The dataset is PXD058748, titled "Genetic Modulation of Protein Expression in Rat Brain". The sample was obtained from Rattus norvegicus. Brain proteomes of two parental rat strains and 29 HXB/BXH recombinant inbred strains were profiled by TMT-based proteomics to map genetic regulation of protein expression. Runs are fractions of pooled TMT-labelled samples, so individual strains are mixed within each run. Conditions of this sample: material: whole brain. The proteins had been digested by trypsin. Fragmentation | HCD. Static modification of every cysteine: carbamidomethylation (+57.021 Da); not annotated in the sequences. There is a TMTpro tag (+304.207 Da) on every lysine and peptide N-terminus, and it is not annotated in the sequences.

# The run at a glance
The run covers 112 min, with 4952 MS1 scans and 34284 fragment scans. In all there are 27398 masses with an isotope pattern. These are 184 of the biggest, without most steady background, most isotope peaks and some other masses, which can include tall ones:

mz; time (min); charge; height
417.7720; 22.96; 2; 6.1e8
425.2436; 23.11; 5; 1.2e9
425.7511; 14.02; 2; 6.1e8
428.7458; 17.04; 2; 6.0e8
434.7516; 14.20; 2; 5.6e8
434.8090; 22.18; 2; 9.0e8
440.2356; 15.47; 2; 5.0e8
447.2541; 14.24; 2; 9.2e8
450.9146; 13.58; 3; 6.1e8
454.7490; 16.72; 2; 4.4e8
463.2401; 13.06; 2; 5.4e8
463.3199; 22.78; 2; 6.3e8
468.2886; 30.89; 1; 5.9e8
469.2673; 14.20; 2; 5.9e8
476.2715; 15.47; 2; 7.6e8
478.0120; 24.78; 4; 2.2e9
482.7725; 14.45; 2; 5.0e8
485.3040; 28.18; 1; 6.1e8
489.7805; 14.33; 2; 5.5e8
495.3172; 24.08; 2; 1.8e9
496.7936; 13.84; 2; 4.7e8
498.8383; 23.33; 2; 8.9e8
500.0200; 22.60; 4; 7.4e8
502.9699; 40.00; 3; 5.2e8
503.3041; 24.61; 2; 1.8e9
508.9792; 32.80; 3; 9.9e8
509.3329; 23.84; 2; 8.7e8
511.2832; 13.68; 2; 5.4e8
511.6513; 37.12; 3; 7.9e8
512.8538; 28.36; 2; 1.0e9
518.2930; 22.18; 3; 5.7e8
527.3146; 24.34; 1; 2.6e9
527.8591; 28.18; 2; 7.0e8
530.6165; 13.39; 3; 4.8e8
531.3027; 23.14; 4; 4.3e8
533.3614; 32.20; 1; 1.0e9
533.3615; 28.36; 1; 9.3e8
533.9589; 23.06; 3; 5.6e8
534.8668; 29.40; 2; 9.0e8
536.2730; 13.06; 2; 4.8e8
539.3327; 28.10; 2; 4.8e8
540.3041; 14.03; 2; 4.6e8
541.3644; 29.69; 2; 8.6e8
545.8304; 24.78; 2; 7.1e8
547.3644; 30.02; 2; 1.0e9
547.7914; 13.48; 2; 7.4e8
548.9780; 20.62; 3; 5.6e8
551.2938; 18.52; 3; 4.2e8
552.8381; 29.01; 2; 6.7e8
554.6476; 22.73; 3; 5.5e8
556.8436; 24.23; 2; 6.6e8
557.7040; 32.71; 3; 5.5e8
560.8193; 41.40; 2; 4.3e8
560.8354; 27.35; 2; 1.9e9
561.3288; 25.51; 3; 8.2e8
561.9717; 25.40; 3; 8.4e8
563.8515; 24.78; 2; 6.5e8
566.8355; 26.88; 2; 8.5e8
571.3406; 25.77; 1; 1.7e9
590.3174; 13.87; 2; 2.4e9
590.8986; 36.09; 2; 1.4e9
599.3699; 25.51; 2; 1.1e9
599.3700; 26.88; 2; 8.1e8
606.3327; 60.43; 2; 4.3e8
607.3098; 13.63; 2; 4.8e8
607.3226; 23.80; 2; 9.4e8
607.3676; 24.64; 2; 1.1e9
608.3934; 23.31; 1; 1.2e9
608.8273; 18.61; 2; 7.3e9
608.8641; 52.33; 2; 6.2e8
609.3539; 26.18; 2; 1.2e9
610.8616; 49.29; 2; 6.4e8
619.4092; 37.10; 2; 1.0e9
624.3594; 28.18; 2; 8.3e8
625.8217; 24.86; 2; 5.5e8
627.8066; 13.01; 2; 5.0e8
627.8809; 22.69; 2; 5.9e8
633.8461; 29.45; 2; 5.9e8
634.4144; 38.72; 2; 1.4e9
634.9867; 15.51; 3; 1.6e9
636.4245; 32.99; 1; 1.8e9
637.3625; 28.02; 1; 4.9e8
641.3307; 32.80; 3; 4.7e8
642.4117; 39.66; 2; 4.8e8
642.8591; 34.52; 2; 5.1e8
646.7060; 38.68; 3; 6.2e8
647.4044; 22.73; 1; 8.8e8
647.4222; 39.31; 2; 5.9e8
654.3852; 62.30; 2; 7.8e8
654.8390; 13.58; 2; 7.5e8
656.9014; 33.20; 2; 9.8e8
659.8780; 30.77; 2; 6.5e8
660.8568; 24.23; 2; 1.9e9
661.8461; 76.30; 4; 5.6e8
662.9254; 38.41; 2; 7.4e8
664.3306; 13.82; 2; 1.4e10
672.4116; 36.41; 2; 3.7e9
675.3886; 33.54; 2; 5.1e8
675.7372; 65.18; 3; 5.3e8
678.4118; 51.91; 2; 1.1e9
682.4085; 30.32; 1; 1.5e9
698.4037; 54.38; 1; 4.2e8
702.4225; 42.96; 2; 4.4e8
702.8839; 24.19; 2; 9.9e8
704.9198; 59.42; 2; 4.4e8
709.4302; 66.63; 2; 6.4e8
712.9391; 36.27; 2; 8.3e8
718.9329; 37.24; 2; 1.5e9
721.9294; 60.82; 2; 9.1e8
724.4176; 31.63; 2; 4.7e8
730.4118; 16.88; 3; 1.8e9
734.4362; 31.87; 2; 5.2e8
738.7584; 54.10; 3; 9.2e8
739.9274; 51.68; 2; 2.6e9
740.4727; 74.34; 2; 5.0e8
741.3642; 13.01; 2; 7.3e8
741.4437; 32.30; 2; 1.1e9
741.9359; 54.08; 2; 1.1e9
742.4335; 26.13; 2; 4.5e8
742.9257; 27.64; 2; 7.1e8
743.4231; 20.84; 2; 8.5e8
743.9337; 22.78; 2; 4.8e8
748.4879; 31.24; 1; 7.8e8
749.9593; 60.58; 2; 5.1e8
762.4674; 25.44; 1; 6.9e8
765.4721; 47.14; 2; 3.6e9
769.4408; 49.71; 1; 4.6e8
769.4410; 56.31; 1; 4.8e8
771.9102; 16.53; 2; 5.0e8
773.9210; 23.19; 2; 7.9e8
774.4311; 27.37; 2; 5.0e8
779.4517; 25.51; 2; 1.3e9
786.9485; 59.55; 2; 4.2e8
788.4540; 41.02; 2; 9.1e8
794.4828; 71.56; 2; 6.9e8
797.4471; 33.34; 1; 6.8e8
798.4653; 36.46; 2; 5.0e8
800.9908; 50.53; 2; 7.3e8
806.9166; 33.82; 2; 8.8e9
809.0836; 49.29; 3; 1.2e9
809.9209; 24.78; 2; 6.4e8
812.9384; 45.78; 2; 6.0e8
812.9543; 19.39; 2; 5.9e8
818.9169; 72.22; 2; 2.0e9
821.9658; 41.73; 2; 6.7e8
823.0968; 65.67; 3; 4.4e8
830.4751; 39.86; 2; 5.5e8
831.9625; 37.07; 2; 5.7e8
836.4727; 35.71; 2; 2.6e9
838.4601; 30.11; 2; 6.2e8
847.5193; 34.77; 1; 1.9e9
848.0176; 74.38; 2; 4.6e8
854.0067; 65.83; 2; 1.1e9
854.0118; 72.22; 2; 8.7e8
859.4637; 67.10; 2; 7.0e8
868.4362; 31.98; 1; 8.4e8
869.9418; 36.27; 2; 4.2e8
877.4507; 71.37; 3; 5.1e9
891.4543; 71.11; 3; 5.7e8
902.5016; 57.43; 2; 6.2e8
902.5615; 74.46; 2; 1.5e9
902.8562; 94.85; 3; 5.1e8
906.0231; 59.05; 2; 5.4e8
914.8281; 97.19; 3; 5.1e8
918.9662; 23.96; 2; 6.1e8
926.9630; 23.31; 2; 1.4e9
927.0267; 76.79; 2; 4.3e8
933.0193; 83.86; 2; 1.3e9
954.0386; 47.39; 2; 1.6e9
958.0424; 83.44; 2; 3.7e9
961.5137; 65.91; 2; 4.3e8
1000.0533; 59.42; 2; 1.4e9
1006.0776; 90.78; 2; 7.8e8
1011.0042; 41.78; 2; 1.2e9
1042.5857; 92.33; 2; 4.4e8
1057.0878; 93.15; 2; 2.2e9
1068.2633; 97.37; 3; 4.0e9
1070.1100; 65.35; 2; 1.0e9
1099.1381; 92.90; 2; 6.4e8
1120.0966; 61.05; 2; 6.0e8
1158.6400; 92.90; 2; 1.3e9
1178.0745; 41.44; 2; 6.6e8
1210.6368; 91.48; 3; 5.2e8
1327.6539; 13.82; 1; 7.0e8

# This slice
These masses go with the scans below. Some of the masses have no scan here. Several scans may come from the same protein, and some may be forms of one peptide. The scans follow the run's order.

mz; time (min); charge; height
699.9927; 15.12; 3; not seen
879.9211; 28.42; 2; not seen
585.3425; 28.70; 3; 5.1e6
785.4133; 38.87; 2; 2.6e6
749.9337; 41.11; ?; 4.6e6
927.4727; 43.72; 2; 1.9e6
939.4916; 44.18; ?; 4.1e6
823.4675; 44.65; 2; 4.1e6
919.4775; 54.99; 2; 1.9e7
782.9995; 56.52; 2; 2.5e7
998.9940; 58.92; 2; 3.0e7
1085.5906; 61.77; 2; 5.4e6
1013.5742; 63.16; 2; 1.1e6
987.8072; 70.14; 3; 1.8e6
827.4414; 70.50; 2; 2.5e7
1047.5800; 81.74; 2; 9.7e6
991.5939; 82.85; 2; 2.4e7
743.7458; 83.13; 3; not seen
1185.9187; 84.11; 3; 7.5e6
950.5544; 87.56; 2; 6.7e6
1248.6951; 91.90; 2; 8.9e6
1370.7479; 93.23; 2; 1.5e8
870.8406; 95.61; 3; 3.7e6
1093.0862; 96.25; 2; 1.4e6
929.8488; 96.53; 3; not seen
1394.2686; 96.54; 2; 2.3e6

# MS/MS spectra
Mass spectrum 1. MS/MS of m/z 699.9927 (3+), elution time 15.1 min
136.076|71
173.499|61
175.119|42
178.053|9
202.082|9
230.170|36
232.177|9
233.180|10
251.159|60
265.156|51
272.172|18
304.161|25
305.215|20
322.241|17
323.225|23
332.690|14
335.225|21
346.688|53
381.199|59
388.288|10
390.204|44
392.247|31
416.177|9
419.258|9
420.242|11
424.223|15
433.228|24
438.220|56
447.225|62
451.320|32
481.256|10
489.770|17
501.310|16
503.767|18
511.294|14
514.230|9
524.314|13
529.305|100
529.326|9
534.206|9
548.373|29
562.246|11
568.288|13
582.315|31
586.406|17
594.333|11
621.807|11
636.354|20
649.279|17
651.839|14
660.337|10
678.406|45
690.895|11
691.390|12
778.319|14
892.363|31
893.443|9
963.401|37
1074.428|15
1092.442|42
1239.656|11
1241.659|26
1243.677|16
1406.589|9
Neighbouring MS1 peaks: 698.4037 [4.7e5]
Candidate: SHYSNIEANESEEER
Probability: 0.99
Fragment assignments: 136.076 = imm. Y | 175.119 = y1 | 202.082 = int. SN | 265.156 = b2²⁺ | 304.161 = y2 | 305.215 = tag ion | 346.688 = b3²⁺ | 381.199 = b4-H2O²⁺ | 390.204 = b4²⁺ | 392.247 = b1 | 416.177 = y3-NH3 | 438.220 = b5-H2O²⁺ | 447.225 = b5²⁺ | 501.310 = a2 | 503.767 = b6²⁺ | 511.294 = b2-H2O | 529.305 = b2 | 562.246 = y4 | 568.288 = b7²⁺ | 649.279 = y5 | 778.319 = y6 | 892.363 = y7 | 893.443 = b5 | 963.401 = y8 | 1074.428 = y9-H2O | 1092.442 = y9

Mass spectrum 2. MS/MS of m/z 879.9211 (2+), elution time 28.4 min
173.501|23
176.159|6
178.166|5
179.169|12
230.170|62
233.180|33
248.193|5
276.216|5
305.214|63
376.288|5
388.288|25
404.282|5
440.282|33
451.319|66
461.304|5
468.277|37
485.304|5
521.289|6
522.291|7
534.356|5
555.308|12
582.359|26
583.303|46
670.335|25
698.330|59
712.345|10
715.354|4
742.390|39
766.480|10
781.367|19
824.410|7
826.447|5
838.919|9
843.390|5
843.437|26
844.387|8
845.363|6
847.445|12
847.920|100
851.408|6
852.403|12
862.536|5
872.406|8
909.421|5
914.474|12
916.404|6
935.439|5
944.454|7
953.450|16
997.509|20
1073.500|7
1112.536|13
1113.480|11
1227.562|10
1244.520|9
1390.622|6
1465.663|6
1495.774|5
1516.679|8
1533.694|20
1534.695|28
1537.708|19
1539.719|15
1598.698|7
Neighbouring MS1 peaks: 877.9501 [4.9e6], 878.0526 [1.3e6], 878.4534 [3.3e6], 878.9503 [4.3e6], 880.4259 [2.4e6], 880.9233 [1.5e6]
Candidate: YDDM[Oxidation]ATCMK
Probability: 0.99
Fragment assignments: 305.214 = tag ion | 440.282 = a1 | 451.319 = y1 | 468.277 = b1 | 555.308 = a2 | 582.359 = y2 | 583.303 = b2 | 670.335 = a3 | 698.330 = b3 | 742.390 = y3 | 781.367 = b4-CH4SO | 843.437 = y4 | 845.363 = b4 | 847.920 = precursor-CH4SO²⁺ | 852.403 = b5-CH4SO | 914.474 = y5 | 916.404 = b5 | 953.450 = b6-CH4SO | 997.509 = y6-CH4SO | 1112.536 = y7-CH4SO | 1113.480 = b7-CH4SO | 1227.562 = y8-CH4SO | 1244.520 = b8-CH4SO

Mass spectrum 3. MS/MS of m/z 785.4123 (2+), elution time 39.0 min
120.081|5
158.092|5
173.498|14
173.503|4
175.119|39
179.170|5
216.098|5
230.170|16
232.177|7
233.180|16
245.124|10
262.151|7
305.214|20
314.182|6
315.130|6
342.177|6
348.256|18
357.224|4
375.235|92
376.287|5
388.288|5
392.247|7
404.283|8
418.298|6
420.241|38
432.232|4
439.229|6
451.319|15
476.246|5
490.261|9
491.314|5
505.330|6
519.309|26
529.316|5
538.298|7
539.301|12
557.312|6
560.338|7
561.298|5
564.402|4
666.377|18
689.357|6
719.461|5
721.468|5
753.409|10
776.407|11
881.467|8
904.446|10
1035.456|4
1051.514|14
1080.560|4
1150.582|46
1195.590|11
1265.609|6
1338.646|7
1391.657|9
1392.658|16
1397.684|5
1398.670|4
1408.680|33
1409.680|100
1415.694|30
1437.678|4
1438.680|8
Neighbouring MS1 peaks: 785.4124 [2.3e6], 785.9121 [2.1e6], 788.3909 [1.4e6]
Candidate: DVFSQQADLSR
Probability: 0.99
Fragment assignments: 120.081 = imm. F | 158.092 = y1-NH3 | 175.119 = y1 | 216.098 = int. SQ | 245.124 = y2-NH3 | 262.151 = y2 | 305.214 = tag ion | 315.130 = int. QAD | 357.224 = y3-H2O | 375.235 = y3 | 392.247 = a1 | 420.241 = b1 | 490.261 = y4 | 491.314 = a2 | 519.309 = b2 | 561.298 = y5 | 666.377 = b3 | 689.357 = y6 | 753.409 = b4 | 776.407 = precursor-H2O²⁺ | 881.467 = b5 | 904.446 = y8 | 1051.514 = y9 | 1080.560 = b7 | 1150.582 = y10 | 1195.590 = b8

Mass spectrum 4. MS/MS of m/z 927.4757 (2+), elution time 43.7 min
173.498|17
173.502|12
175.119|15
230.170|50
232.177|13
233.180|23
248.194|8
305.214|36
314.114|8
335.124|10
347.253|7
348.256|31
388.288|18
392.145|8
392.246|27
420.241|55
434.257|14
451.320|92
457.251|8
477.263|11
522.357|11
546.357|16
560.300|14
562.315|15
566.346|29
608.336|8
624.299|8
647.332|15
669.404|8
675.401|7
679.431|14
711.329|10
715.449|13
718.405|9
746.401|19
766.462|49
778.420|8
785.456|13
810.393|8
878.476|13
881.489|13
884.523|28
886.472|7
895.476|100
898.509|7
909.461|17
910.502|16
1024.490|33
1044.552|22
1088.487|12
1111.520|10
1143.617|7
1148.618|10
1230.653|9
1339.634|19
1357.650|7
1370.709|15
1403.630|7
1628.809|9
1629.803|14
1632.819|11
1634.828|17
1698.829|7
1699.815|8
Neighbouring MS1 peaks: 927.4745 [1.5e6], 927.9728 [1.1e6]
Candidate: DGM[Oxidation]SVYDSLDK
Probability: 0.99
Fragment assignments: 305.214 = tag ion | 392.246 = a1 | 420.241 = b1 | 451.320 = y1 | 477.263 = b2 | 560.300 = b3-CH4SO | 566.346 = y2 | 624.299 = b3 | 647.332 = b4-CH4SO | 679.431 = y3 | 711.329 = b4 | 746.401 = b5-CH4SO | 766.462 = y4 | 810.393 = b5 | 881.489 = y5 | 895.476 = precursor-CH4SO²⁺ | 909.461 = b6-CH4SO | 1024.490 = b7-CH4SO | 1044.552 = y6 | 1088.487 = b7 | 1111.520 = b8-CH4SO | 1143.617 = y7 | 1230.653 = y8 | 1339.634 = b10-CH4SO | 1370.709 = y10-CH4SO | 1403.630 = b10

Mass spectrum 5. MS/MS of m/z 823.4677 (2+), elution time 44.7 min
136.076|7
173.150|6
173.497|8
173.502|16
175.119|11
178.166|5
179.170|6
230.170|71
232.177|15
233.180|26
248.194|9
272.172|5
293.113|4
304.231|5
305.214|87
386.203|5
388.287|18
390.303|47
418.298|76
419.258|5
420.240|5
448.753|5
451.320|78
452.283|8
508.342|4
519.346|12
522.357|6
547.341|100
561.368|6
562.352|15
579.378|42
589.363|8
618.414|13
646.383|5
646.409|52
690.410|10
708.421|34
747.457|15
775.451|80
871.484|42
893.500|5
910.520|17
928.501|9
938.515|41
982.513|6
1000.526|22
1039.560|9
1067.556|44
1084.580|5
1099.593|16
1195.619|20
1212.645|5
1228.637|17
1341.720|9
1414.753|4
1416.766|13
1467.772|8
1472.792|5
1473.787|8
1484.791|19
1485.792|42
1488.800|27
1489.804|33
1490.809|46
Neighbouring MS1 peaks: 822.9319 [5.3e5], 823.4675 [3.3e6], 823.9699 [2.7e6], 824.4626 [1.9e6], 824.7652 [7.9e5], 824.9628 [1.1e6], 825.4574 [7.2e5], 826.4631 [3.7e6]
Candidate: LEVEYEQK
Probability: 0.99
Fragment assignments: 136.076 = imm. Y | 293.113 = int. EY | 305.214 = tag ion | 390.303 = a1 | 418.298 = b1 | 451.320 = y1 | 519.346 = a2 | 547.341 = b2 | 561.368 = y2-H2O | 562.352 = y2-NH3 | 579.378 = y2 | 618.414 = a3 | 646.409 = b3 | 690.410 = y3-H2O | 708.421 = y3 | 747.457 = a4 | 775.451 = b4 | 871.484 = y4 | 910.520 = a5 | 938.515 = b5 | 982.513 = y5-H2O | 1000.526 = y5 | 1039.560 = a6 | 1067.556 = b6 | 1099.593 = y6 | 1195.619 = b7 | 1228.637 = y7

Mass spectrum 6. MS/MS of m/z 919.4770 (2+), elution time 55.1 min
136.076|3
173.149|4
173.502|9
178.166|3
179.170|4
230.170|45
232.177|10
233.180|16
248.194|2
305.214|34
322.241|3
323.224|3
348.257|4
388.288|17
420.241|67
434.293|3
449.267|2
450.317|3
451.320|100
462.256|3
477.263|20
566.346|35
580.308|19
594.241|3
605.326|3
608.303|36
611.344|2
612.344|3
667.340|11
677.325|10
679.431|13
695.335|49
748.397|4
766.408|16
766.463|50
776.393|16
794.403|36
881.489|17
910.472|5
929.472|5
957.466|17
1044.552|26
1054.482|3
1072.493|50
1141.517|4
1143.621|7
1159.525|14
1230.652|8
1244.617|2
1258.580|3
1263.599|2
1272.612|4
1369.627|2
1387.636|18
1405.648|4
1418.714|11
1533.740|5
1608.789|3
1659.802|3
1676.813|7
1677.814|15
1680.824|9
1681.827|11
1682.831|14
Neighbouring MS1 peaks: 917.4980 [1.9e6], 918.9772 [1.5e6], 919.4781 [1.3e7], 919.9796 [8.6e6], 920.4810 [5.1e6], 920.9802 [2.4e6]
Relative to scan 4, the neutral mass is about 16.00 Da lighter. Shared peaks include scan 4's y1, y2, y3, y4, y5, y6, y7 and y8. Moved by the same mass: that scan's b3 to 608.303, b4 to 695.335, b5 to 794.403, b7 to 1072.493, b10 to 1387.636.
Candidate: DGMSVYDSLDK
Probability: 0.99
Fragment assignments: 136.076 = imm. Y | 305.214 = tag ion | 420.241 = b1 | 434.293 = y1-NH3 | 449.267 = a2 | 451.320 = y1 | 477.263 = b2 | 566.346 = y2 | 580.308 = a3 | 608.303 = b3 | 667.340 = a4 | 677.325 = b4-H2O | 679.431 = y3 | 695.335 = b4 | 766.408 = a5 | 766.463 = y4 | 776.393 = b5-H2O | 794.403 = b5 | 881.489 = y5 | 910.472 = precursor-H2O²⁺ | 929.472 = a6 | 957.466 = b6 | 1044.552 = y6 | 1054.482 = b7-H2O | 1072.493 = b7 | 1141.517 = b8-H2O | 1143.621 = y7 | 1159.525 = b8 | 1230.652 = y8 | 1244.617 = a9 | 1272.612 = b9 | 1369.627 = b10-H2O | 1387.636 = b10 | 1418.714 = y10

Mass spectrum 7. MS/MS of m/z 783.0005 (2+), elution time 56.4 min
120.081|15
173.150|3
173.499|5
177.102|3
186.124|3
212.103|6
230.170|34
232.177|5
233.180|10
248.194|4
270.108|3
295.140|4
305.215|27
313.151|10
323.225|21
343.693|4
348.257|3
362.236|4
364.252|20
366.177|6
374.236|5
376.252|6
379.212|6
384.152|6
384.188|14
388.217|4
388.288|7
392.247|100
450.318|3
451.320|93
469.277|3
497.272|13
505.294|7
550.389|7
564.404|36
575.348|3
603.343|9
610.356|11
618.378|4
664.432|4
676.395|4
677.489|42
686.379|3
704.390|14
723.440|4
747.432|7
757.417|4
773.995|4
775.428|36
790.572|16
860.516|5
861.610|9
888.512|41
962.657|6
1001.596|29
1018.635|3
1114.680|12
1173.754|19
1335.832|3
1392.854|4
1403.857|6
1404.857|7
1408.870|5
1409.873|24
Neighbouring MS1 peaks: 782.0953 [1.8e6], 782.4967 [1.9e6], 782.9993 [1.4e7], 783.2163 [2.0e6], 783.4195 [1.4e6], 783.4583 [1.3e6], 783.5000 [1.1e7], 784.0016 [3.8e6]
Candidate: SPNTAILIK
Probability: 0.99
Fragment assignments: 212.103 = int. PN | 295.140 = int. PNT-H2O | 305.215 = tag ion | 313.151 = int. PNT | 364.252 = a1 | 384.188 = int. PNTA | 392.247 = b1 | 451.320 = y1 | 497.272 = int. PNTAI | 564.404 = y2 | 575.348 = a3 | 603.343 = b3 | 610.356 = int. PNTAIL | 676.395 = a4 | 677.489 = y3 | 686.379 = b4-H2O | 704.390 = b4 | 747.432 = a5 | 757.417 = b5-H2O | 773.995 = precursor-H2O²⁺ | 775.428 = b5 | 790.572 = y4 | 860.516 = a6 | 861.610 = y5 | 888.512 = b6 | 962.657 = y6 | 1001.596 = b7 | 1114.680 = b8 | 1173.754 = y8

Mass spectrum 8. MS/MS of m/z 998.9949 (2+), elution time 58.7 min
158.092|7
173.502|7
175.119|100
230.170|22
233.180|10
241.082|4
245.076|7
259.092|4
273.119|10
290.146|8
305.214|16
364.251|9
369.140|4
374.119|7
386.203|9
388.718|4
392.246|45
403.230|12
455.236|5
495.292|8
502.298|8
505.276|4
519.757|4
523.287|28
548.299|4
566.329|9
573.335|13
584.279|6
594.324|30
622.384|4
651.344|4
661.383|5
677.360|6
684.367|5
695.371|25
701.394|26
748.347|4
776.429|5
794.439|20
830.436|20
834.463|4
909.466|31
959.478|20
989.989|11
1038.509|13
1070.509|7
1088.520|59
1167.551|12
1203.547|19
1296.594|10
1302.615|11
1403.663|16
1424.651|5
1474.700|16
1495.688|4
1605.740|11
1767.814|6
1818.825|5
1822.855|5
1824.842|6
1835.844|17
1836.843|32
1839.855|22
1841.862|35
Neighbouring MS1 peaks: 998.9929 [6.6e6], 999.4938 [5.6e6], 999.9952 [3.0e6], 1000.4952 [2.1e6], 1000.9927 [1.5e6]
Candidate: SMATVDEEEQAVLDR
Probability: 0.99
Fragment assignments: 158.092 = y1-NH3 | 175.119 = y1 | 241.082 = int. EE-H2O | 245.076 = int. DE | 259.092 = int. EE | 273.119 = y2-NH3 | 290.146 = y2 | 305.214 = tag ion | 364.251 = a1 | 374.119 = int. DEE | 386.203 = y3-NH3 | 392.246 = b1 | 403.230 = y3 | 495.292 = a2 | 502.298 = y4 | 505.276 = b2-H2O | 523.287 = b2 | 566.329 = a3 | 573.335 = y5 | 594.324 = b3 | 677.360 = b4-H2O | 684.367 = y6-NH3 | 695.371 = b4 | 701.394 = y6 | 776.429 = b5-H2O | 794.439 = b5 | 830.436 = y7 | 909.466 = b6 | 959.478 = y8 | 989.989 = precursor-H2O²⁺ | 1038.509 = b7 | 1070.509 = y9-H2O | 1088.520 = y9 | 1167.551 = b8 | 1203.547 = y10 | 1296.594 = b9 | 1302.615 = y11 | 1403.663 = y12 | 1424.651 = b10 | 1474.700 = y13 | 1495.688 = b11 | 1605.740 = y14 | 1822.855 = b14

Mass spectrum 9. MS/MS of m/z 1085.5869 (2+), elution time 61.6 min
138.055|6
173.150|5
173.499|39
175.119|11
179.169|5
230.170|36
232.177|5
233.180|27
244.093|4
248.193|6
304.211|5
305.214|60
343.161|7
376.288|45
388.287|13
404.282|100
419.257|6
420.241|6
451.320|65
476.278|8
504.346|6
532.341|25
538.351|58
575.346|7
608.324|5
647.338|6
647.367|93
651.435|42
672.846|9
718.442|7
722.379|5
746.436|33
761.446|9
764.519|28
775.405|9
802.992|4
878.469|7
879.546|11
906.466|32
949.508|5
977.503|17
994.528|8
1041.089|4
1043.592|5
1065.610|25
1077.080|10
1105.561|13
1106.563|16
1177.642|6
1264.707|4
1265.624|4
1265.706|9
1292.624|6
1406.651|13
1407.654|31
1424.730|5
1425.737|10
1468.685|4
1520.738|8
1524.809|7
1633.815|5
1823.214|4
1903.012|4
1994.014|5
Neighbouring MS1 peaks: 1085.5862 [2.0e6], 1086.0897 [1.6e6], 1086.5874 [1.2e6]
Candidate: VQDVCAQGEDILSK
Probability: 0.99
Fragment assignments: 244.093 = int. QD | 305.214 = tag ion | 343.161 = int. QDV | 376.288 = a1 | 404.282 = b1 | 451.320 = y1 | 504.346 = a2 | 532.341 = b2 | 538.351 = y2 | 647.367 = b3 | 651.435 = y3 | 718.442 = a4 | 746.436 = b4 | 764.519 = y4 | 878.469 = a5 | 879.546 = y5 | 906.466 = b5 | 949.508 = a6 | 977.503 = b6 | 1065.610 = y7 | 1077.080 = precursor-NH3²⁺ | 1105.561 = b7 | 1106.563 = b7 M+1 | 1264.707 = y9 | 1406.651 = b10 | 1424.730 = y10

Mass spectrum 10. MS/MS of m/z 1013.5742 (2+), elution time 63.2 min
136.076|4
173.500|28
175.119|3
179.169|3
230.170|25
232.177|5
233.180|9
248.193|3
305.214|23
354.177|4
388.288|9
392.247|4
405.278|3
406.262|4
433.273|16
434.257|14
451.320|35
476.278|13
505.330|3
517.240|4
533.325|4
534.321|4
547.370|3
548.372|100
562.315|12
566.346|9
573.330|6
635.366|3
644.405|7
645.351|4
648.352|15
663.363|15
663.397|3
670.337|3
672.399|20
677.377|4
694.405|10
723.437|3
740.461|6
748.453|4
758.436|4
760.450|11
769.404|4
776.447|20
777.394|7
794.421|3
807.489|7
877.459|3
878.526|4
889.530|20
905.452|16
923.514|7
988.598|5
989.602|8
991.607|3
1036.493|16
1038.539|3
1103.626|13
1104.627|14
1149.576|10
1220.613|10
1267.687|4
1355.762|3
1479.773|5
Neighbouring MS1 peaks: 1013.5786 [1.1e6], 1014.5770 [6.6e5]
Candidate: QETILVDYPDPK
Probability: 0.99
Fragment assignments: 136.076 = imm. Y | 305.214 = tag ion | 405.278 = a1 | 433.273 = b1 | 451.320 = y1 | 534.321 = a2 | 548.372 = y2 | 562.315 = b2 | 635.366 = a3 | 645.351 = b3-H2O | 663.363 = b3 | 663.397 = y3 | 748.453 = a4 | 758.436 = b4-H2O | 760.450 = y4 | 776.447 = b4 | 889.530 = b5 | 923.514 = y5 | 988.598 = b6 | 1038.539 = y6 | 1103.626 = b7 | 1104.627 = b7 M+1

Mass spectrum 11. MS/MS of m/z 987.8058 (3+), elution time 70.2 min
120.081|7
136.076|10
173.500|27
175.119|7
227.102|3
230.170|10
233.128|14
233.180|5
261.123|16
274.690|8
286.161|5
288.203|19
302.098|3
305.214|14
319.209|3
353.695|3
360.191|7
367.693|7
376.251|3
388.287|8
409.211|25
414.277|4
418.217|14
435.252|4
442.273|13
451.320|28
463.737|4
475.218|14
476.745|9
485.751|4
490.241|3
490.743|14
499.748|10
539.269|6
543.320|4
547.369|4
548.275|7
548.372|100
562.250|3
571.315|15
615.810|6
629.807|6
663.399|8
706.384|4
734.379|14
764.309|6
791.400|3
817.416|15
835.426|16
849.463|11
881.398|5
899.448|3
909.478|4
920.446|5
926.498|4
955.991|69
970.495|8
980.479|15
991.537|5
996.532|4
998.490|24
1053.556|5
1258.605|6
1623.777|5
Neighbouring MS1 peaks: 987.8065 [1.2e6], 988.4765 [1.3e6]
Candidate: HEYTYPYVDSSDFGFGEDPK
Probability: 0.99
Fragment assignments: 120.081 = imm. F | 136.076 = imm. Y | 233.128 = int. YP-CO | 261.123 = int. YP | 274.690 = y2²⁺ | 286.161 = b2²⁺ | 302.098 = int. GED | 305.214 = tag ion | 360.191 = int. PYV | 367.693 = b3²⁺ | 409.211 = b4-H2O²⁺ | 414.277 = a1 | 418.217 = b4²⁺ | 442.273 = b1 | 451.320 = y1 | 475.218 = int. PYVD | 490.743 = b5-H2O²⁺ | 499.748 = b5²⁺ | 539.269 = b6-H2O²⁺ | 543.320 = a2 | 548.275 = b6²⁺ | 548.372 = y2 | 562.250 = int. PYVDS | 571.315 = b2 | 629.807 = b7²⁺ | 663.399 = y3 | 706.384 = a3 | 734.379 = b3 | 817.416 = b4-H2O | 835.426 = b4 | 849.463 = y5 | 881.398 = b12²⁺ | 970.495 = a5 | 980.479 = b5-H2O | 996.532 = y6 | 998.490 = b5 | 1053.556 = y7 | 1258.605 = b7

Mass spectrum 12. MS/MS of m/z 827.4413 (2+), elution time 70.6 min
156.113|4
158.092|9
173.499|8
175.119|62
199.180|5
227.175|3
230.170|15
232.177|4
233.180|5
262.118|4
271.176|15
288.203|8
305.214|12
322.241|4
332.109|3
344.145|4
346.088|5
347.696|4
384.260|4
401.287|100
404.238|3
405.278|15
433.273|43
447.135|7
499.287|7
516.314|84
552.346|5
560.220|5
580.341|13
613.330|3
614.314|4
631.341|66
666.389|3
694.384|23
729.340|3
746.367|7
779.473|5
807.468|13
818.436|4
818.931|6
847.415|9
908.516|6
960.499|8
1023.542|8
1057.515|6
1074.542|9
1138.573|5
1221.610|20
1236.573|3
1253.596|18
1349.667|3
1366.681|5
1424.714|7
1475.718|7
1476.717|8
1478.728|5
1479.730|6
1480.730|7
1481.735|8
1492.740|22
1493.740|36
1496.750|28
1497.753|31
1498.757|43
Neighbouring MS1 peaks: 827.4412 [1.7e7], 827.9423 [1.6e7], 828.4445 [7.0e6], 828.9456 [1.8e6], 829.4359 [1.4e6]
Candidate: QFNLTDDDLLR
Probability: 0.99
Fragment assignments: 158.092 = y1-NH3 | 175.119 = y1 | 199.180 = int. LL-CO | 227.175 = int. LL | 262.118 = int. FN | 271.176 = y2-NH3 | 288.203 = y2 | 305.214 = tag ion | 332.109 = int. TDD | 344.145 = int. DDL | 346.088 = int. DDD | 384.260 = y3-NH3 | 401.287 = y3 | 405.278 = a1 | 433.273 = b1 | 447.135 = int. TDDD | 499.287 = y4-NH3 | 516.314 = y4 | 552.346 = a2 | 580.341 = b2 | 613.330 = y5-H2O | 614.314 = y5-NH3 | 631.341 = y5 | 666.389 = a3 | 694.384 = b3 | 729.340 = y6-NH3 | 746.367 = y6 | 779.473 = a4 | 807.468 = b4 | 818.436 = precursor-H2O²⁺ | 818.931 = precursor-NH3²⁺ | 847.415 = y7 | 908.516 = b5 | 960.499 = y8 | 1023.542 = b6 | 1057.515 = y9-NH3 | 1074.542 = y9 | 1138.573 = b7 | 1221.610 = y10 | 1236.573 = b8-NH3 | 1253.596 = b8 | 1366.681 = b9

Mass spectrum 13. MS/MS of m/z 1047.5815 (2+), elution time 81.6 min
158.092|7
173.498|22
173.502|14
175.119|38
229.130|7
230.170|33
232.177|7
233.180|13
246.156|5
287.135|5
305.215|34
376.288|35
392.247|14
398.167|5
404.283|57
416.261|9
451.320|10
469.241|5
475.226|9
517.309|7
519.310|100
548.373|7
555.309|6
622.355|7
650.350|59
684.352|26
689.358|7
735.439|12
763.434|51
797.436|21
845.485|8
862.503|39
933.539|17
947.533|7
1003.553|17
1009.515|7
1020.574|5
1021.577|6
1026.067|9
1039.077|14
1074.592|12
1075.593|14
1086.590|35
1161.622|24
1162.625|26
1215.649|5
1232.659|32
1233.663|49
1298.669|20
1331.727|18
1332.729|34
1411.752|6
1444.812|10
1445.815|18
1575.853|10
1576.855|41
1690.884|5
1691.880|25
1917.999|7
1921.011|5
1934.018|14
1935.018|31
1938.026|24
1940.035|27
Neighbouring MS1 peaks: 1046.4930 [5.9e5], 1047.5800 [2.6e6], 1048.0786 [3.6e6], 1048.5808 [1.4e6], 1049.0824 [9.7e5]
Candidate: VDMLVASAGTGGTITGIAR
Probability: 0.99
Fragment assignments: 158.092 = y1-NH3 | 175.119 = y1 | 229.130 = y2-NH3 | 246.156 = y2 | 287.135 = int. ASAG | 305.215 = tag ion | 376.288 = a1 | 404.283 = b1 | 416.261 = y4 | 517.309 = y5 | 519.310 = b2 | 622.355 = a3 | 650.350 = b3 | 735.439 = a4 | 763.434 = b4 | 845.485 = y9 | 862.503 = b5 | 933.539 = b6 | 1003.553 = y11 | 1020.574 = b7 | 1021.577 = b7 M+1 | 1039.077 = precursor-NH3²⁺ | 1074.592 = y12 | 1075.593 = y12 M+1 | 1161.622 = y13 | 1162.625 = y13 M+1 | 1232.659 = y14 | 1331.727 = y15 | 1444.812 = y16 | 1575.853 = y17 | 1690.884 = y18

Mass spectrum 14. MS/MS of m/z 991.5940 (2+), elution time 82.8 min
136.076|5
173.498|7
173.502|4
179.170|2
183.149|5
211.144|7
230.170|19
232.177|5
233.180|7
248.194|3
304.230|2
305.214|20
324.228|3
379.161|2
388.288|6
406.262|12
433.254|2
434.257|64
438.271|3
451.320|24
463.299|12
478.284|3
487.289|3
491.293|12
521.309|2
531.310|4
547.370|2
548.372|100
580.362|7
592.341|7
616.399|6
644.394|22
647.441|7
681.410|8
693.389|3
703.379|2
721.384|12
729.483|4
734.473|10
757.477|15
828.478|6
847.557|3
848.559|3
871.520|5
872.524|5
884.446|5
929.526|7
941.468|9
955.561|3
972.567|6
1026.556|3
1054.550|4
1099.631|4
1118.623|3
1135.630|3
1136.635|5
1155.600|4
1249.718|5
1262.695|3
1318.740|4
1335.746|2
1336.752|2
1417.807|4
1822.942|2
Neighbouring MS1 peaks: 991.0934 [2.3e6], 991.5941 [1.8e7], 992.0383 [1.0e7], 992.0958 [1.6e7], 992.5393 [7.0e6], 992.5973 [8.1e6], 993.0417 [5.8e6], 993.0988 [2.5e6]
Candidate: EPLINTYISVPK
Probability: 0.99
Fragment assignments: 136.076 = imm. Y | 183.149 = int. PL-CO | 211.144 = int. PL | 305.214 = tag ion | 324.228 = int. PLI | 379.161 = int. NTY | 406.262 = a1 | 434.257 = b1 | 438.271 = int. PLIN | 451.320 = y1 | 531.310 = b2 | 548.372 = y2 | 616.399 = a3 | 644.394 = b3 | 647.441 = y3 | 729.483 = a4 | 734.473 = y4 | 757.477 = b4 | 847.557 = y5 | 871.520 = b5 | 872.524 = b5 M+1 | 972.567 = b6 | 1135.630 = b7 | 1335.746 = b9 | 1336.752 = b9 M+1
Likely interfering peptide: WTEYGLTFTEK, charge 2, m/z 992.04; its peaks: 580.362 = y2 | 592.341 = b2 | 681.410 = y3 | 721.384 = b3 | 828.478 = y4 | 884.446 = b4 | 929.526 = y5 | 941.468 = b5 | 1054.550 = b6 | 1099.631 = y7 | 1155.600 = b7 | 1262.695 = y8

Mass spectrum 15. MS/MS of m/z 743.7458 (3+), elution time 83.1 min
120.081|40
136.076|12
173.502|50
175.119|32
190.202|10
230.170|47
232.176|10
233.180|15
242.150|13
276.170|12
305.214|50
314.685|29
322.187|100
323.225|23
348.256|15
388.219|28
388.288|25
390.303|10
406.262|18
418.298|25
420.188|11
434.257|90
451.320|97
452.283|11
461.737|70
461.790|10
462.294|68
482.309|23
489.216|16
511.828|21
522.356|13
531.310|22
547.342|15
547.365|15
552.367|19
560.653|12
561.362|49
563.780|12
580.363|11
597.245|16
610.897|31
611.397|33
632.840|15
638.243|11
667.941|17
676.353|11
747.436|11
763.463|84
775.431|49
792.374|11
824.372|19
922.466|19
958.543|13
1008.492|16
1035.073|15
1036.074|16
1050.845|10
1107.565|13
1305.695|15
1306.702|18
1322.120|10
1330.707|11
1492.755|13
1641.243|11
Candidate: EPPFM[Oxidation]FGVLQPNTK
Probability: 0.99
Fragment assignments: 120.081 = imm. F | 305.214 = tag ion | 406.262 = a1 | 434.257 = b1 | 451.320 = y1 | 489.216 = int. PPFM[Oxidation] | 531.310 = b2 | 552.367 = y2 | 747.436 = a4 | 763.463 = y4 | 775.431 = b4 | 922.466 = b5

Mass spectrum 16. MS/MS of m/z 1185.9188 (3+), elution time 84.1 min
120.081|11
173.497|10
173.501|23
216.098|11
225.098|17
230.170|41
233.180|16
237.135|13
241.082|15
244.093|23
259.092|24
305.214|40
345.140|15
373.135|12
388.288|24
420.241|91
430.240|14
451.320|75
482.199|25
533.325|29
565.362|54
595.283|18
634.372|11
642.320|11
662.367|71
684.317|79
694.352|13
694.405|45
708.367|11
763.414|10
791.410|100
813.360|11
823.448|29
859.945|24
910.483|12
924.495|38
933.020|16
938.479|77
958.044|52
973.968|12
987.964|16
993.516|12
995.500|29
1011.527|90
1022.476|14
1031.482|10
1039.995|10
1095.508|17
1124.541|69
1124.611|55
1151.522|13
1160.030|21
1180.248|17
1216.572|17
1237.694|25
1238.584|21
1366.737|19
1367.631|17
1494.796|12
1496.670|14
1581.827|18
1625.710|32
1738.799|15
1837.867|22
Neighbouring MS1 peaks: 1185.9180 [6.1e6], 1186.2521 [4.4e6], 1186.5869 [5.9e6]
Candidate: DLEEFGENEEEIVHSQELLSTEENK
Probability: 0.99
Fragment assignments: 120.081 = imm. F | 216.098 = int. SQ | 225.098 = int. HS | 237.135 = int. VH | 241.082 = int. EE-H2O | 244.093 = int. EN | 259.092 = int. EE | 305.214 = tag ion | 345.140 = int. SQE | 373.135 = int. ENE | 420.241 = b1 | 451.320 = y1 | 482.199 = int. HSQE | 533.325 = b2 | 565.362 = y2 | 634.372 = a3 | 662.367 = b3 | 694.405 = y3 | 763.414 = a4 | 791.410 = b4 | 823.448 = y4 | 859.945 = y12²⁺ | 910.483 = a5 | 924.495 = y5 | 938.479 = b5 | 987.964 = b14²⁺ | 993.516 = y6-H2O | 995.500 = b6 | 1011.527 = y6 | 1022.476 = b15-H2O²⁺ | 1031.482 = b15²⁺ | 1095.508 = b16²⁺ | 1124.541 = b7 | 1124.611 = y7 | 1151.522 = b17-NH3²⁺ | 1160.030 = b17²⁺ | 1180.248 = precursor-NH3³⁺ | 1216.572 = b18²⁺ | 1237.694 = y8 | 1238.584 = b8 | 1366.737 = y9 | 1367.631 = b9 | 1494.796 = y10 | 1496.670 = b10 | 1581.827 = y11 | 1625.710 = b11 | 1738.799 = b12 | 1837.867 = b13

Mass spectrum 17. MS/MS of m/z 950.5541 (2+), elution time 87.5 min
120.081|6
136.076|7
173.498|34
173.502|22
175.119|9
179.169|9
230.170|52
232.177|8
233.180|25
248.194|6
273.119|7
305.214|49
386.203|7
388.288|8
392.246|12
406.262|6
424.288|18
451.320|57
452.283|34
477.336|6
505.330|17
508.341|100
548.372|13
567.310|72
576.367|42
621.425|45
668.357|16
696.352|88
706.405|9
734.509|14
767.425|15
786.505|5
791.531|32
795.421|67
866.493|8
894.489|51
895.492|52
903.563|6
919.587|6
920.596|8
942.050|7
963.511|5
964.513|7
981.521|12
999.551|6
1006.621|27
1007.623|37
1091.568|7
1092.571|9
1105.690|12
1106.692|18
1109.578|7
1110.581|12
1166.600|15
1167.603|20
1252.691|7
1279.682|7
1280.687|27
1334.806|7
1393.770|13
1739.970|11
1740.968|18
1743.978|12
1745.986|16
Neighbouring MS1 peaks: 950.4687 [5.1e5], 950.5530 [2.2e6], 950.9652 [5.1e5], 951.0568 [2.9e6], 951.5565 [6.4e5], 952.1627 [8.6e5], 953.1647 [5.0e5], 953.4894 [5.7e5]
Candidate: FDEVVSQGLLGK
Probability: 0.99
Fragment assignments: 120.081 = imm. F | 273.119 = int. SQG | 305.214 = tag ion | 386.203 = int. SQGL | 424.288 = a1 | 451.320 = y1 | 452.283 = b1 | 508.341 = y2 | 567.310 = b2 | 621.425 = y3 | 668.357 = a3 | 696.352 = b3 | 734.509 = y4 | 767.425 = a4 | 791.531 = y5 | 795.421 = b4 | 866.493 = a5 | 894.489 = b5 | 895.492 = b5 M+1 | 919.587 = y6 | 942.050 = precursor-NH3²⁺ | 963.511 = b6-H2O | 981.521 = b6 | 1006.621 = y7 | 1091.568 = b7-H2O | 1092.571 = b7-H2O M+1 | 1105.690 = y8 | 1109.578 = b7 | 1166.600 = b8 | 1167.603 = b8 M+1 | 1279.682 = b9

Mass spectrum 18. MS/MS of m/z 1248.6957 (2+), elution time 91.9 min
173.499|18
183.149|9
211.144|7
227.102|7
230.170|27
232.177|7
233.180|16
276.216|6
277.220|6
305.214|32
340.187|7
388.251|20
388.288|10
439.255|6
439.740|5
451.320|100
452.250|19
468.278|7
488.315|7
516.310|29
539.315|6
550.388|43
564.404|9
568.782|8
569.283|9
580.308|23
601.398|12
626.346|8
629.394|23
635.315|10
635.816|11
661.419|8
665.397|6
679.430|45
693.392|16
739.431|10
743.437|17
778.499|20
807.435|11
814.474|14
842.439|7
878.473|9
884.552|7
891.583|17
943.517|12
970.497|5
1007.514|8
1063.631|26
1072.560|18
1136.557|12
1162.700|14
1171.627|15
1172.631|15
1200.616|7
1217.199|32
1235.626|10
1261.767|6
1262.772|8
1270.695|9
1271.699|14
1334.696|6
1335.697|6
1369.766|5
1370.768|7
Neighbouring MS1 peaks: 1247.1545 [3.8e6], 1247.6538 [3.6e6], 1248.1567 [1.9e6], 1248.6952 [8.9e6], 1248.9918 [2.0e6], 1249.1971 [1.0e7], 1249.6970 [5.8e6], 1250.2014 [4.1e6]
Candidate: M[Oxidation]QINAEEVVVGDLVEVK
Probability: 0.99
Fragment assignments: 305.214 = tag ion | 451.320 = y1 | 452.250 = b1 | 516.310 = b2-CH4SO | 550.388 = y2 | 580.308 = b2 | 629.394 = b3-CH4SO | 661.419 = y3-H2O | 665.397 = a3 | 679.430 = y3 | 693.392 = b3 | 743.437 = b4-CH4SO | 778.499 = y4 | 807.435 = b4 | 814.474 = b5-CH4SO | 878.473 = b5 | 891.583 = y5 | 943.517 = b6-CH4SO | 1007.514 = b6 | 1063.631 = y7 | 1072.560 = b7-CH4SO | 1136.557 = b7 | 1162.700 = y8 | 1171.627 = b8-CH4SO | 1172.631 = b8-CH4SO M+1 | 1235.626 = b8 | 1261.767 = y9 | 1262.772 = y9 M+1 | 1270.695 = b9-CH4SO | 1271.699 = b9-CH4SO M+1 | 1334.696 = b9 | 1335.697 = b9 M+1 | 1369.766 = b10-CH4SO | 1370.768 = b10-CH4SO M+1

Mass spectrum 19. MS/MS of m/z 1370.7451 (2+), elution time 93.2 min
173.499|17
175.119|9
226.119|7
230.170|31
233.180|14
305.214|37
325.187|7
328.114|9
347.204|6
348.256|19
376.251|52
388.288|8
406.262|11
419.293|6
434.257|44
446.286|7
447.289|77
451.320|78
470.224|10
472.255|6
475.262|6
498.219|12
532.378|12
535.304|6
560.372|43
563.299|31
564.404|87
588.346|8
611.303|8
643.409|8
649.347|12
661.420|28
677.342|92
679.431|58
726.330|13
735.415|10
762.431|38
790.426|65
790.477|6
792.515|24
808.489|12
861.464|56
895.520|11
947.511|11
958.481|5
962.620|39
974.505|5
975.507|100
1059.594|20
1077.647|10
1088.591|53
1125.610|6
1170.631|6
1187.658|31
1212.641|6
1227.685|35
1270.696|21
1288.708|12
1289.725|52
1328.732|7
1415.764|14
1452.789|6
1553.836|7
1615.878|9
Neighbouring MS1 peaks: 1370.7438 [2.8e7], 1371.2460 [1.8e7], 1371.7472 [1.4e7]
Candidate: AAITFSTESLSTPAPQVFLQATR
Probability: 0.99
Fragment assignments: 175.119 = y1 | 305.214 = tag ion | 325.187 = int. PQV | 347.204 = y3 | 348.256 = a1 | 376.251 = b1 | 419.293 = a2 | 447.289 = b2 | 472.255 = int. PQVF | 475.262 = y4 | 532.378 = a3 | 560.372 = b3 | 588.346 = y5 | 643.409 = b4-H2O | 661.420 = b4 | 735.415 = y6 | 790.477 = b5-H2O | 808.489 = b5 | 895.520 = b6 | 1059.594 = y9 | 1125.610 = b8 | 1212.641 = b9 | 1227.685 = y11 | 1328.732 = y12 | 1415.764 = y13 | 1615.878 = y15
Likely interfering peptide: EENIANIVTYPDDGLIDLK, charge 2, m/z 1370.75; its peaks: 451.320 = y1 | 563.299 = b2 | 564.404 = y2 | 677.342 = b3 | 679.431 = y3 | 790.426 = b4 | 792.515 = y4 | 861.464 = b5 | 962.620 = y6 | 975.507 = b6 | 1077.647 = y7 | 1088.591 = b7 | 1187.658 = b8 | 1288.708 = b9 | 1289.725 = y9 | 1452.789 = y10 | 1553.836 = y11

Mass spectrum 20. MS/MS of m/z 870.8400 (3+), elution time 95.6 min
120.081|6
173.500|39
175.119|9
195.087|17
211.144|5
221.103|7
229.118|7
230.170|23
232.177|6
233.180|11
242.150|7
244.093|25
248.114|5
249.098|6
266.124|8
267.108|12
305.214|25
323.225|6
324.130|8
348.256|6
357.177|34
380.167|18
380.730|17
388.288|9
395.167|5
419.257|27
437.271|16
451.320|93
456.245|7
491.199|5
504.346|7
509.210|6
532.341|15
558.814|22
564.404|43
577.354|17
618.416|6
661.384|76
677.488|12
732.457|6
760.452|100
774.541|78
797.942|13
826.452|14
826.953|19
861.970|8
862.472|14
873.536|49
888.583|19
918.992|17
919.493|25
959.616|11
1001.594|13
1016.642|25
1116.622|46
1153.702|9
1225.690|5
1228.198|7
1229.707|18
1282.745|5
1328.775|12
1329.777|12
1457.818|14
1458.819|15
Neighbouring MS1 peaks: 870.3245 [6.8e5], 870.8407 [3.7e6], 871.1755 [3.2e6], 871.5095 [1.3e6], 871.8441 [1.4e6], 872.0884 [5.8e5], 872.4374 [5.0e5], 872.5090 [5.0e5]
Candidate: NLEVIQDLVEHGANPLLK
Probability: 0.99
Fragment assignments: 195.087 = int. HG | 211.144 = int. PL | 229.118 = int. EV | 242.150 = int. IQ | 244.093 = int. QD | 249.098 = int. EH-H2O | 266.124 = int. HGA | 267.108 = int. EH | 305.214 = tag ion | 324.130 = int. EHG | 357.177 = int. IQD | 380.167 = int. HGAN | 395.167 = int. EHGA | 419.257 = b1 | 451.320 = y1 | 456.245 = int. VIQD | 504.346 = a2 | 532.341 = b2 | 564.404 = y2 | 577.354 = y8²⁺ | 661.384 = b3 | 677.488 = y3 | 732.457 = a4 | 760.452 = b4 | 774.541 = y4 | 797.942 = b11²⁺ | 826.452 = b12²⁺ | 826.953 = b12²⁺ M+1 | 861.970 = b13²⁺ | 862.472 = b13²⁺ M+1 | 873.536 = b5 | 888.583 = y5 | 918.992 = b14²⁺ | 919.493 = b14²⁺ M+1 | 959.616 = y6 | 1001.594 = b6 | 1016.642 = y7 | 1116.622 = b7 | 1153.702 = y8 | 1229.707 = b8 | 1282.745 = y9 | 1328.775 = b9 | 1329.777 = b9 M+1 | 1457.818 = b10 | 1458.819 = b10 M+1

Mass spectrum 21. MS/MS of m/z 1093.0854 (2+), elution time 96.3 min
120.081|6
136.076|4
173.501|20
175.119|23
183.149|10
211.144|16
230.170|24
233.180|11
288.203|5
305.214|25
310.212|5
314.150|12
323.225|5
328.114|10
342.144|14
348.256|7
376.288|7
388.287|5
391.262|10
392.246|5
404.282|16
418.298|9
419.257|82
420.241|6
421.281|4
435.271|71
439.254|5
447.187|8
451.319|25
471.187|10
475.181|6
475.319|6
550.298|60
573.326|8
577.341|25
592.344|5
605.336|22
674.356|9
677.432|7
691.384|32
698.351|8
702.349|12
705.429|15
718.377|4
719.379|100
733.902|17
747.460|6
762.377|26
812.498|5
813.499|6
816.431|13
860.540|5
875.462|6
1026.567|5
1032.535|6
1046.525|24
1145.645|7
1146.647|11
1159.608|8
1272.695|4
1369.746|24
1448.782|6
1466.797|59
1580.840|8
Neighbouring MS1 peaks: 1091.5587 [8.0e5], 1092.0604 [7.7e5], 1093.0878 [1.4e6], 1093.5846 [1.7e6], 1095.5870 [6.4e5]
Candidate: NWNPPLLGNLPDDFLR
Probability: 0.99
Fragment assignments: 120.081 = imm. F | 175.119 = y1 | 183.149 = int. PL-CO | 211.144 = int. PL | 288.203 = y2 | 305.214 = tag ion | 328.114 = int. PDD | 391.262 = a1 | 419.257 = b1 | 421.281 = int. PPLL | 435.271 = y3 | 475.181 = int. PDDF | 550.298 = y4 | 577.341 = a2 | 592.344 = int. PPLLGN | 605.336 = b2 | 691.384 = a3 | 702.349 = b3-NH3 | 719.379 = b3 | 733.902 = y13²⁺ | 762.377 = y6 | 816.431 = b4 | 875.462 = y7 | 1026.567 = b6 | 1046.525 = y9 | 1159.608 = y10 | 1272.695 = y11 | 1369.746 = y12 | 1448.782 = y13-H2O | 1466.797 = y13 | 1580.840 = y14

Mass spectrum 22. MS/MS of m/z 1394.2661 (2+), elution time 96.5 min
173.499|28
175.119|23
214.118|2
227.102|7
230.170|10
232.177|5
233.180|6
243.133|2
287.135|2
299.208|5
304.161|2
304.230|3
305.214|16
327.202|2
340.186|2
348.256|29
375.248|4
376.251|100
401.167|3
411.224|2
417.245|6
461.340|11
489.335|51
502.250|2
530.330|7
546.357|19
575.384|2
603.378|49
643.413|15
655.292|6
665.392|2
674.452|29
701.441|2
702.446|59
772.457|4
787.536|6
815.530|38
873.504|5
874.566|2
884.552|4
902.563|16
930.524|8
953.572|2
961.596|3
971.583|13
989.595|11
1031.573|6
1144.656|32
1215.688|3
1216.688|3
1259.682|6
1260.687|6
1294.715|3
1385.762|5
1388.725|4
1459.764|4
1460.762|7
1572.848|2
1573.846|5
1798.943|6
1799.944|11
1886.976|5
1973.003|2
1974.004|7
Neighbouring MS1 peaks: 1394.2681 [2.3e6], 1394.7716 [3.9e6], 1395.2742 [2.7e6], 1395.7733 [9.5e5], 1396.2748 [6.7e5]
Candidate: AIGGVISSPELAEDLTGTEILLER
Probability: 0.99
Fragment assignments: 175.119 = y1 | 214.118 = int. GGV | 227.102 = int. PE | 243.133 = int. EL | 287.135 = y2-NH3 | 304.161 = y2 | 305.214 = tag ion | 327.202 = int. IGGV | 340.186 = int. PEL | 348.256 = a1 | 376.251 = b1 | 401.167 = int. SSPE | 411.224 = int. PELA | 417.245 = y3 | 461.340 = a2 | 489.335 = b2 | 530.330 = y4 | 546.357 = b3 | 575.384 = a4 | 603.378 = b4 | 643.413 = y5 | 655.292 = int. PELAED | 674.452 = a5 | 702.446 = b5 | 772.457 = y6 | 787.536 = a6 | 815.530 = b6 | 873.504 = y7 | 874.566 = a7 | 884.552 = b7-H2O | 902.563 = b7 | 930.524 = y8 | 961.596 = a8 | 971.583 = b8-H2O | 989.595 = b8 | 1031.573 = y9 | 1144.656 = y10 | 1215.688 = b10 | 1216.688 = b10 M+1 | 1259.682 = y11 | 1260.687 = y11 M+1 | 1385.762 = precursor-NH3²⁺ | 1388.725 = y12 | 1459.764 = y13 | 1460.762 = y13 M+1 | 1572.848 = y14 | 1798.943 = y16 | 1799.944 = y16 M+1 | 1973.003 = y18

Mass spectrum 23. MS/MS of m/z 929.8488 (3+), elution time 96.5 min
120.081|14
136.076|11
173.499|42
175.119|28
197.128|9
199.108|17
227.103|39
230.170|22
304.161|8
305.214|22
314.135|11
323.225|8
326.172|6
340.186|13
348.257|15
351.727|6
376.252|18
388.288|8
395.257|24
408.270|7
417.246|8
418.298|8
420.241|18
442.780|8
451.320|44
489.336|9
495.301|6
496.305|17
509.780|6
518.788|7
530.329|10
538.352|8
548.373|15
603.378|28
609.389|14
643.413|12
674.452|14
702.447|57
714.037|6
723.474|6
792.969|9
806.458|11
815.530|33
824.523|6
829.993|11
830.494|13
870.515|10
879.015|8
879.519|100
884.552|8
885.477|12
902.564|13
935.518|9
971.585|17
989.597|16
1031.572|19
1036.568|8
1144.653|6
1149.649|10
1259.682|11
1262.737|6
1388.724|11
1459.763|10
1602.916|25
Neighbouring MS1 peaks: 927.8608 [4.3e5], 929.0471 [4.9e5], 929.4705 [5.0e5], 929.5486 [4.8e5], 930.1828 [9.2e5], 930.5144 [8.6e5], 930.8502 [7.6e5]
The same neutral mass as scan 22, at another charge and at about the same time. Recurring here: scan 22's y3, y4, y5, y9, y10, y11, y12 and y13.
Candidate: AIGGVISSPELAEDLTGTEILLER
Probability: 0.99
Fragment assignments: 175.119 = y1 | 304.161 = y2 | 305.214 = tag ion | 314.135 = int. SPE | 340.186 = int. PEL | 348.257 = a1 | 376.252 = b1 | 417.246 = y3 | 489.336 = b2 | 530.329 = y4 | 603.378 = b4 | 643.413 = y5 | 674.452 = a5 | 702.447 = b5 | 815.530 = b6 | 884.552 = b7-H2O | 902.564 = b7 | 971.585 = b8-H2O | 989.597 = b8 | 1031.572 = y9 | 1144.653 = y10 | 1259.682 = y11 | 1388.724 = y12 | 1459.763 = y13

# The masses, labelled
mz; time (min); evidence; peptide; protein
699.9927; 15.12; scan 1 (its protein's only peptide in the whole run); SHYSNIEANESEEER; Capns1 (rests on one peptide)
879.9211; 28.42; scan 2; YDDM[Oxidation]ATCMK; Ywhaq
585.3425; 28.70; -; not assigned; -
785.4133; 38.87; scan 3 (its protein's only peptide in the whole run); DVFSQQADLSR; Serpina3m (rests on one peptide)
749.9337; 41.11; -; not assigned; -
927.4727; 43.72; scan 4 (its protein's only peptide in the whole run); DGM[Oxidation]SVYDSLDK; Araf (rests on one peptide)
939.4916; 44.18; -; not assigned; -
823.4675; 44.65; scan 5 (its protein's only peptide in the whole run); LEVEYEQK; Wbp11 (rests on one peptide)
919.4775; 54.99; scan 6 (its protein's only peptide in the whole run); DGMSVYDSLDK; Araf (rests on one peptide)
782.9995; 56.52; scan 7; SPNTAILIK; Srcin1
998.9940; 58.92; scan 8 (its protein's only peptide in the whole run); SMATVDEEEQAVLDR; Nudcd3 (rests on one peptide)
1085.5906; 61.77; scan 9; VQDVCAQGEDILSK; Spta1
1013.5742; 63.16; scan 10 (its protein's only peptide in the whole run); QETILVDYPDPK; Ric3 (rests on one peptide)
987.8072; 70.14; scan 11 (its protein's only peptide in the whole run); HEYTYPYVDSSDFGFGEDPK; Spred2 (rests on one peptide)
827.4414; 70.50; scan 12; QFNLTDDDLLR; Gbe1
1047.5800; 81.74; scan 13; VDMLVASAGTGGTITGIAR; Cbs
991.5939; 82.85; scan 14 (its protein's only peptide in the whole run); EPLINTYISVPK; Trappc5 (rests on one peptide)
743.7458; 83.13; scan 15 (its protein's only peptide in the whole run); EPPFM[Oxidation]FGVLQPNTK; Apmap (rests on one peptide)
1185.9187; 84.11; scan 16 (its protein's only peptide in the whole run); DLEEFGENEEEIVHSQELLSTEENK; Sltm (rests on one peptide)
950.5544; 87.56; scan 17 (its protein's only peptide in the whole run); FDEVVSQGLLGK; Grid2ip (rests on one peptide)
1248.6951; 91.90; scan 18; M[Oxidation]QINAEEVVVGDLVEVK; Atp1a2
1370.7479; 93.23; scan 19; AAITFSTESLSTPAPQVFLQATR; Gpr158
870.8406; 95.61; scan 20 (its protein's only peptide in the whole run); NLEVIQDLVEHGANPLLK; Ankrd16 (rests on one peptide)
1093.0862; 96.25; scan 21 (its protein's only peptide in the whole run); NWNPPLLGNLPDDFLR; Cuedc1 (rests on one peptide)
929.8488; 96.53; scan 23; AIGGVISSPELAEDLTGTEILLER; Spta1
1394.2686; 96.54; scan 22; AIGGVISSPELAEDLTGTEILLER; Spta1

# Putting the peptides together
- Scans 9, 22 and 23: 2 peptides of Spectrin alpha chain, erythrocytic 1 (Spta1, D4A678). These scans cover residues 1305-1328 and 1873-1886 of its 2415 residues.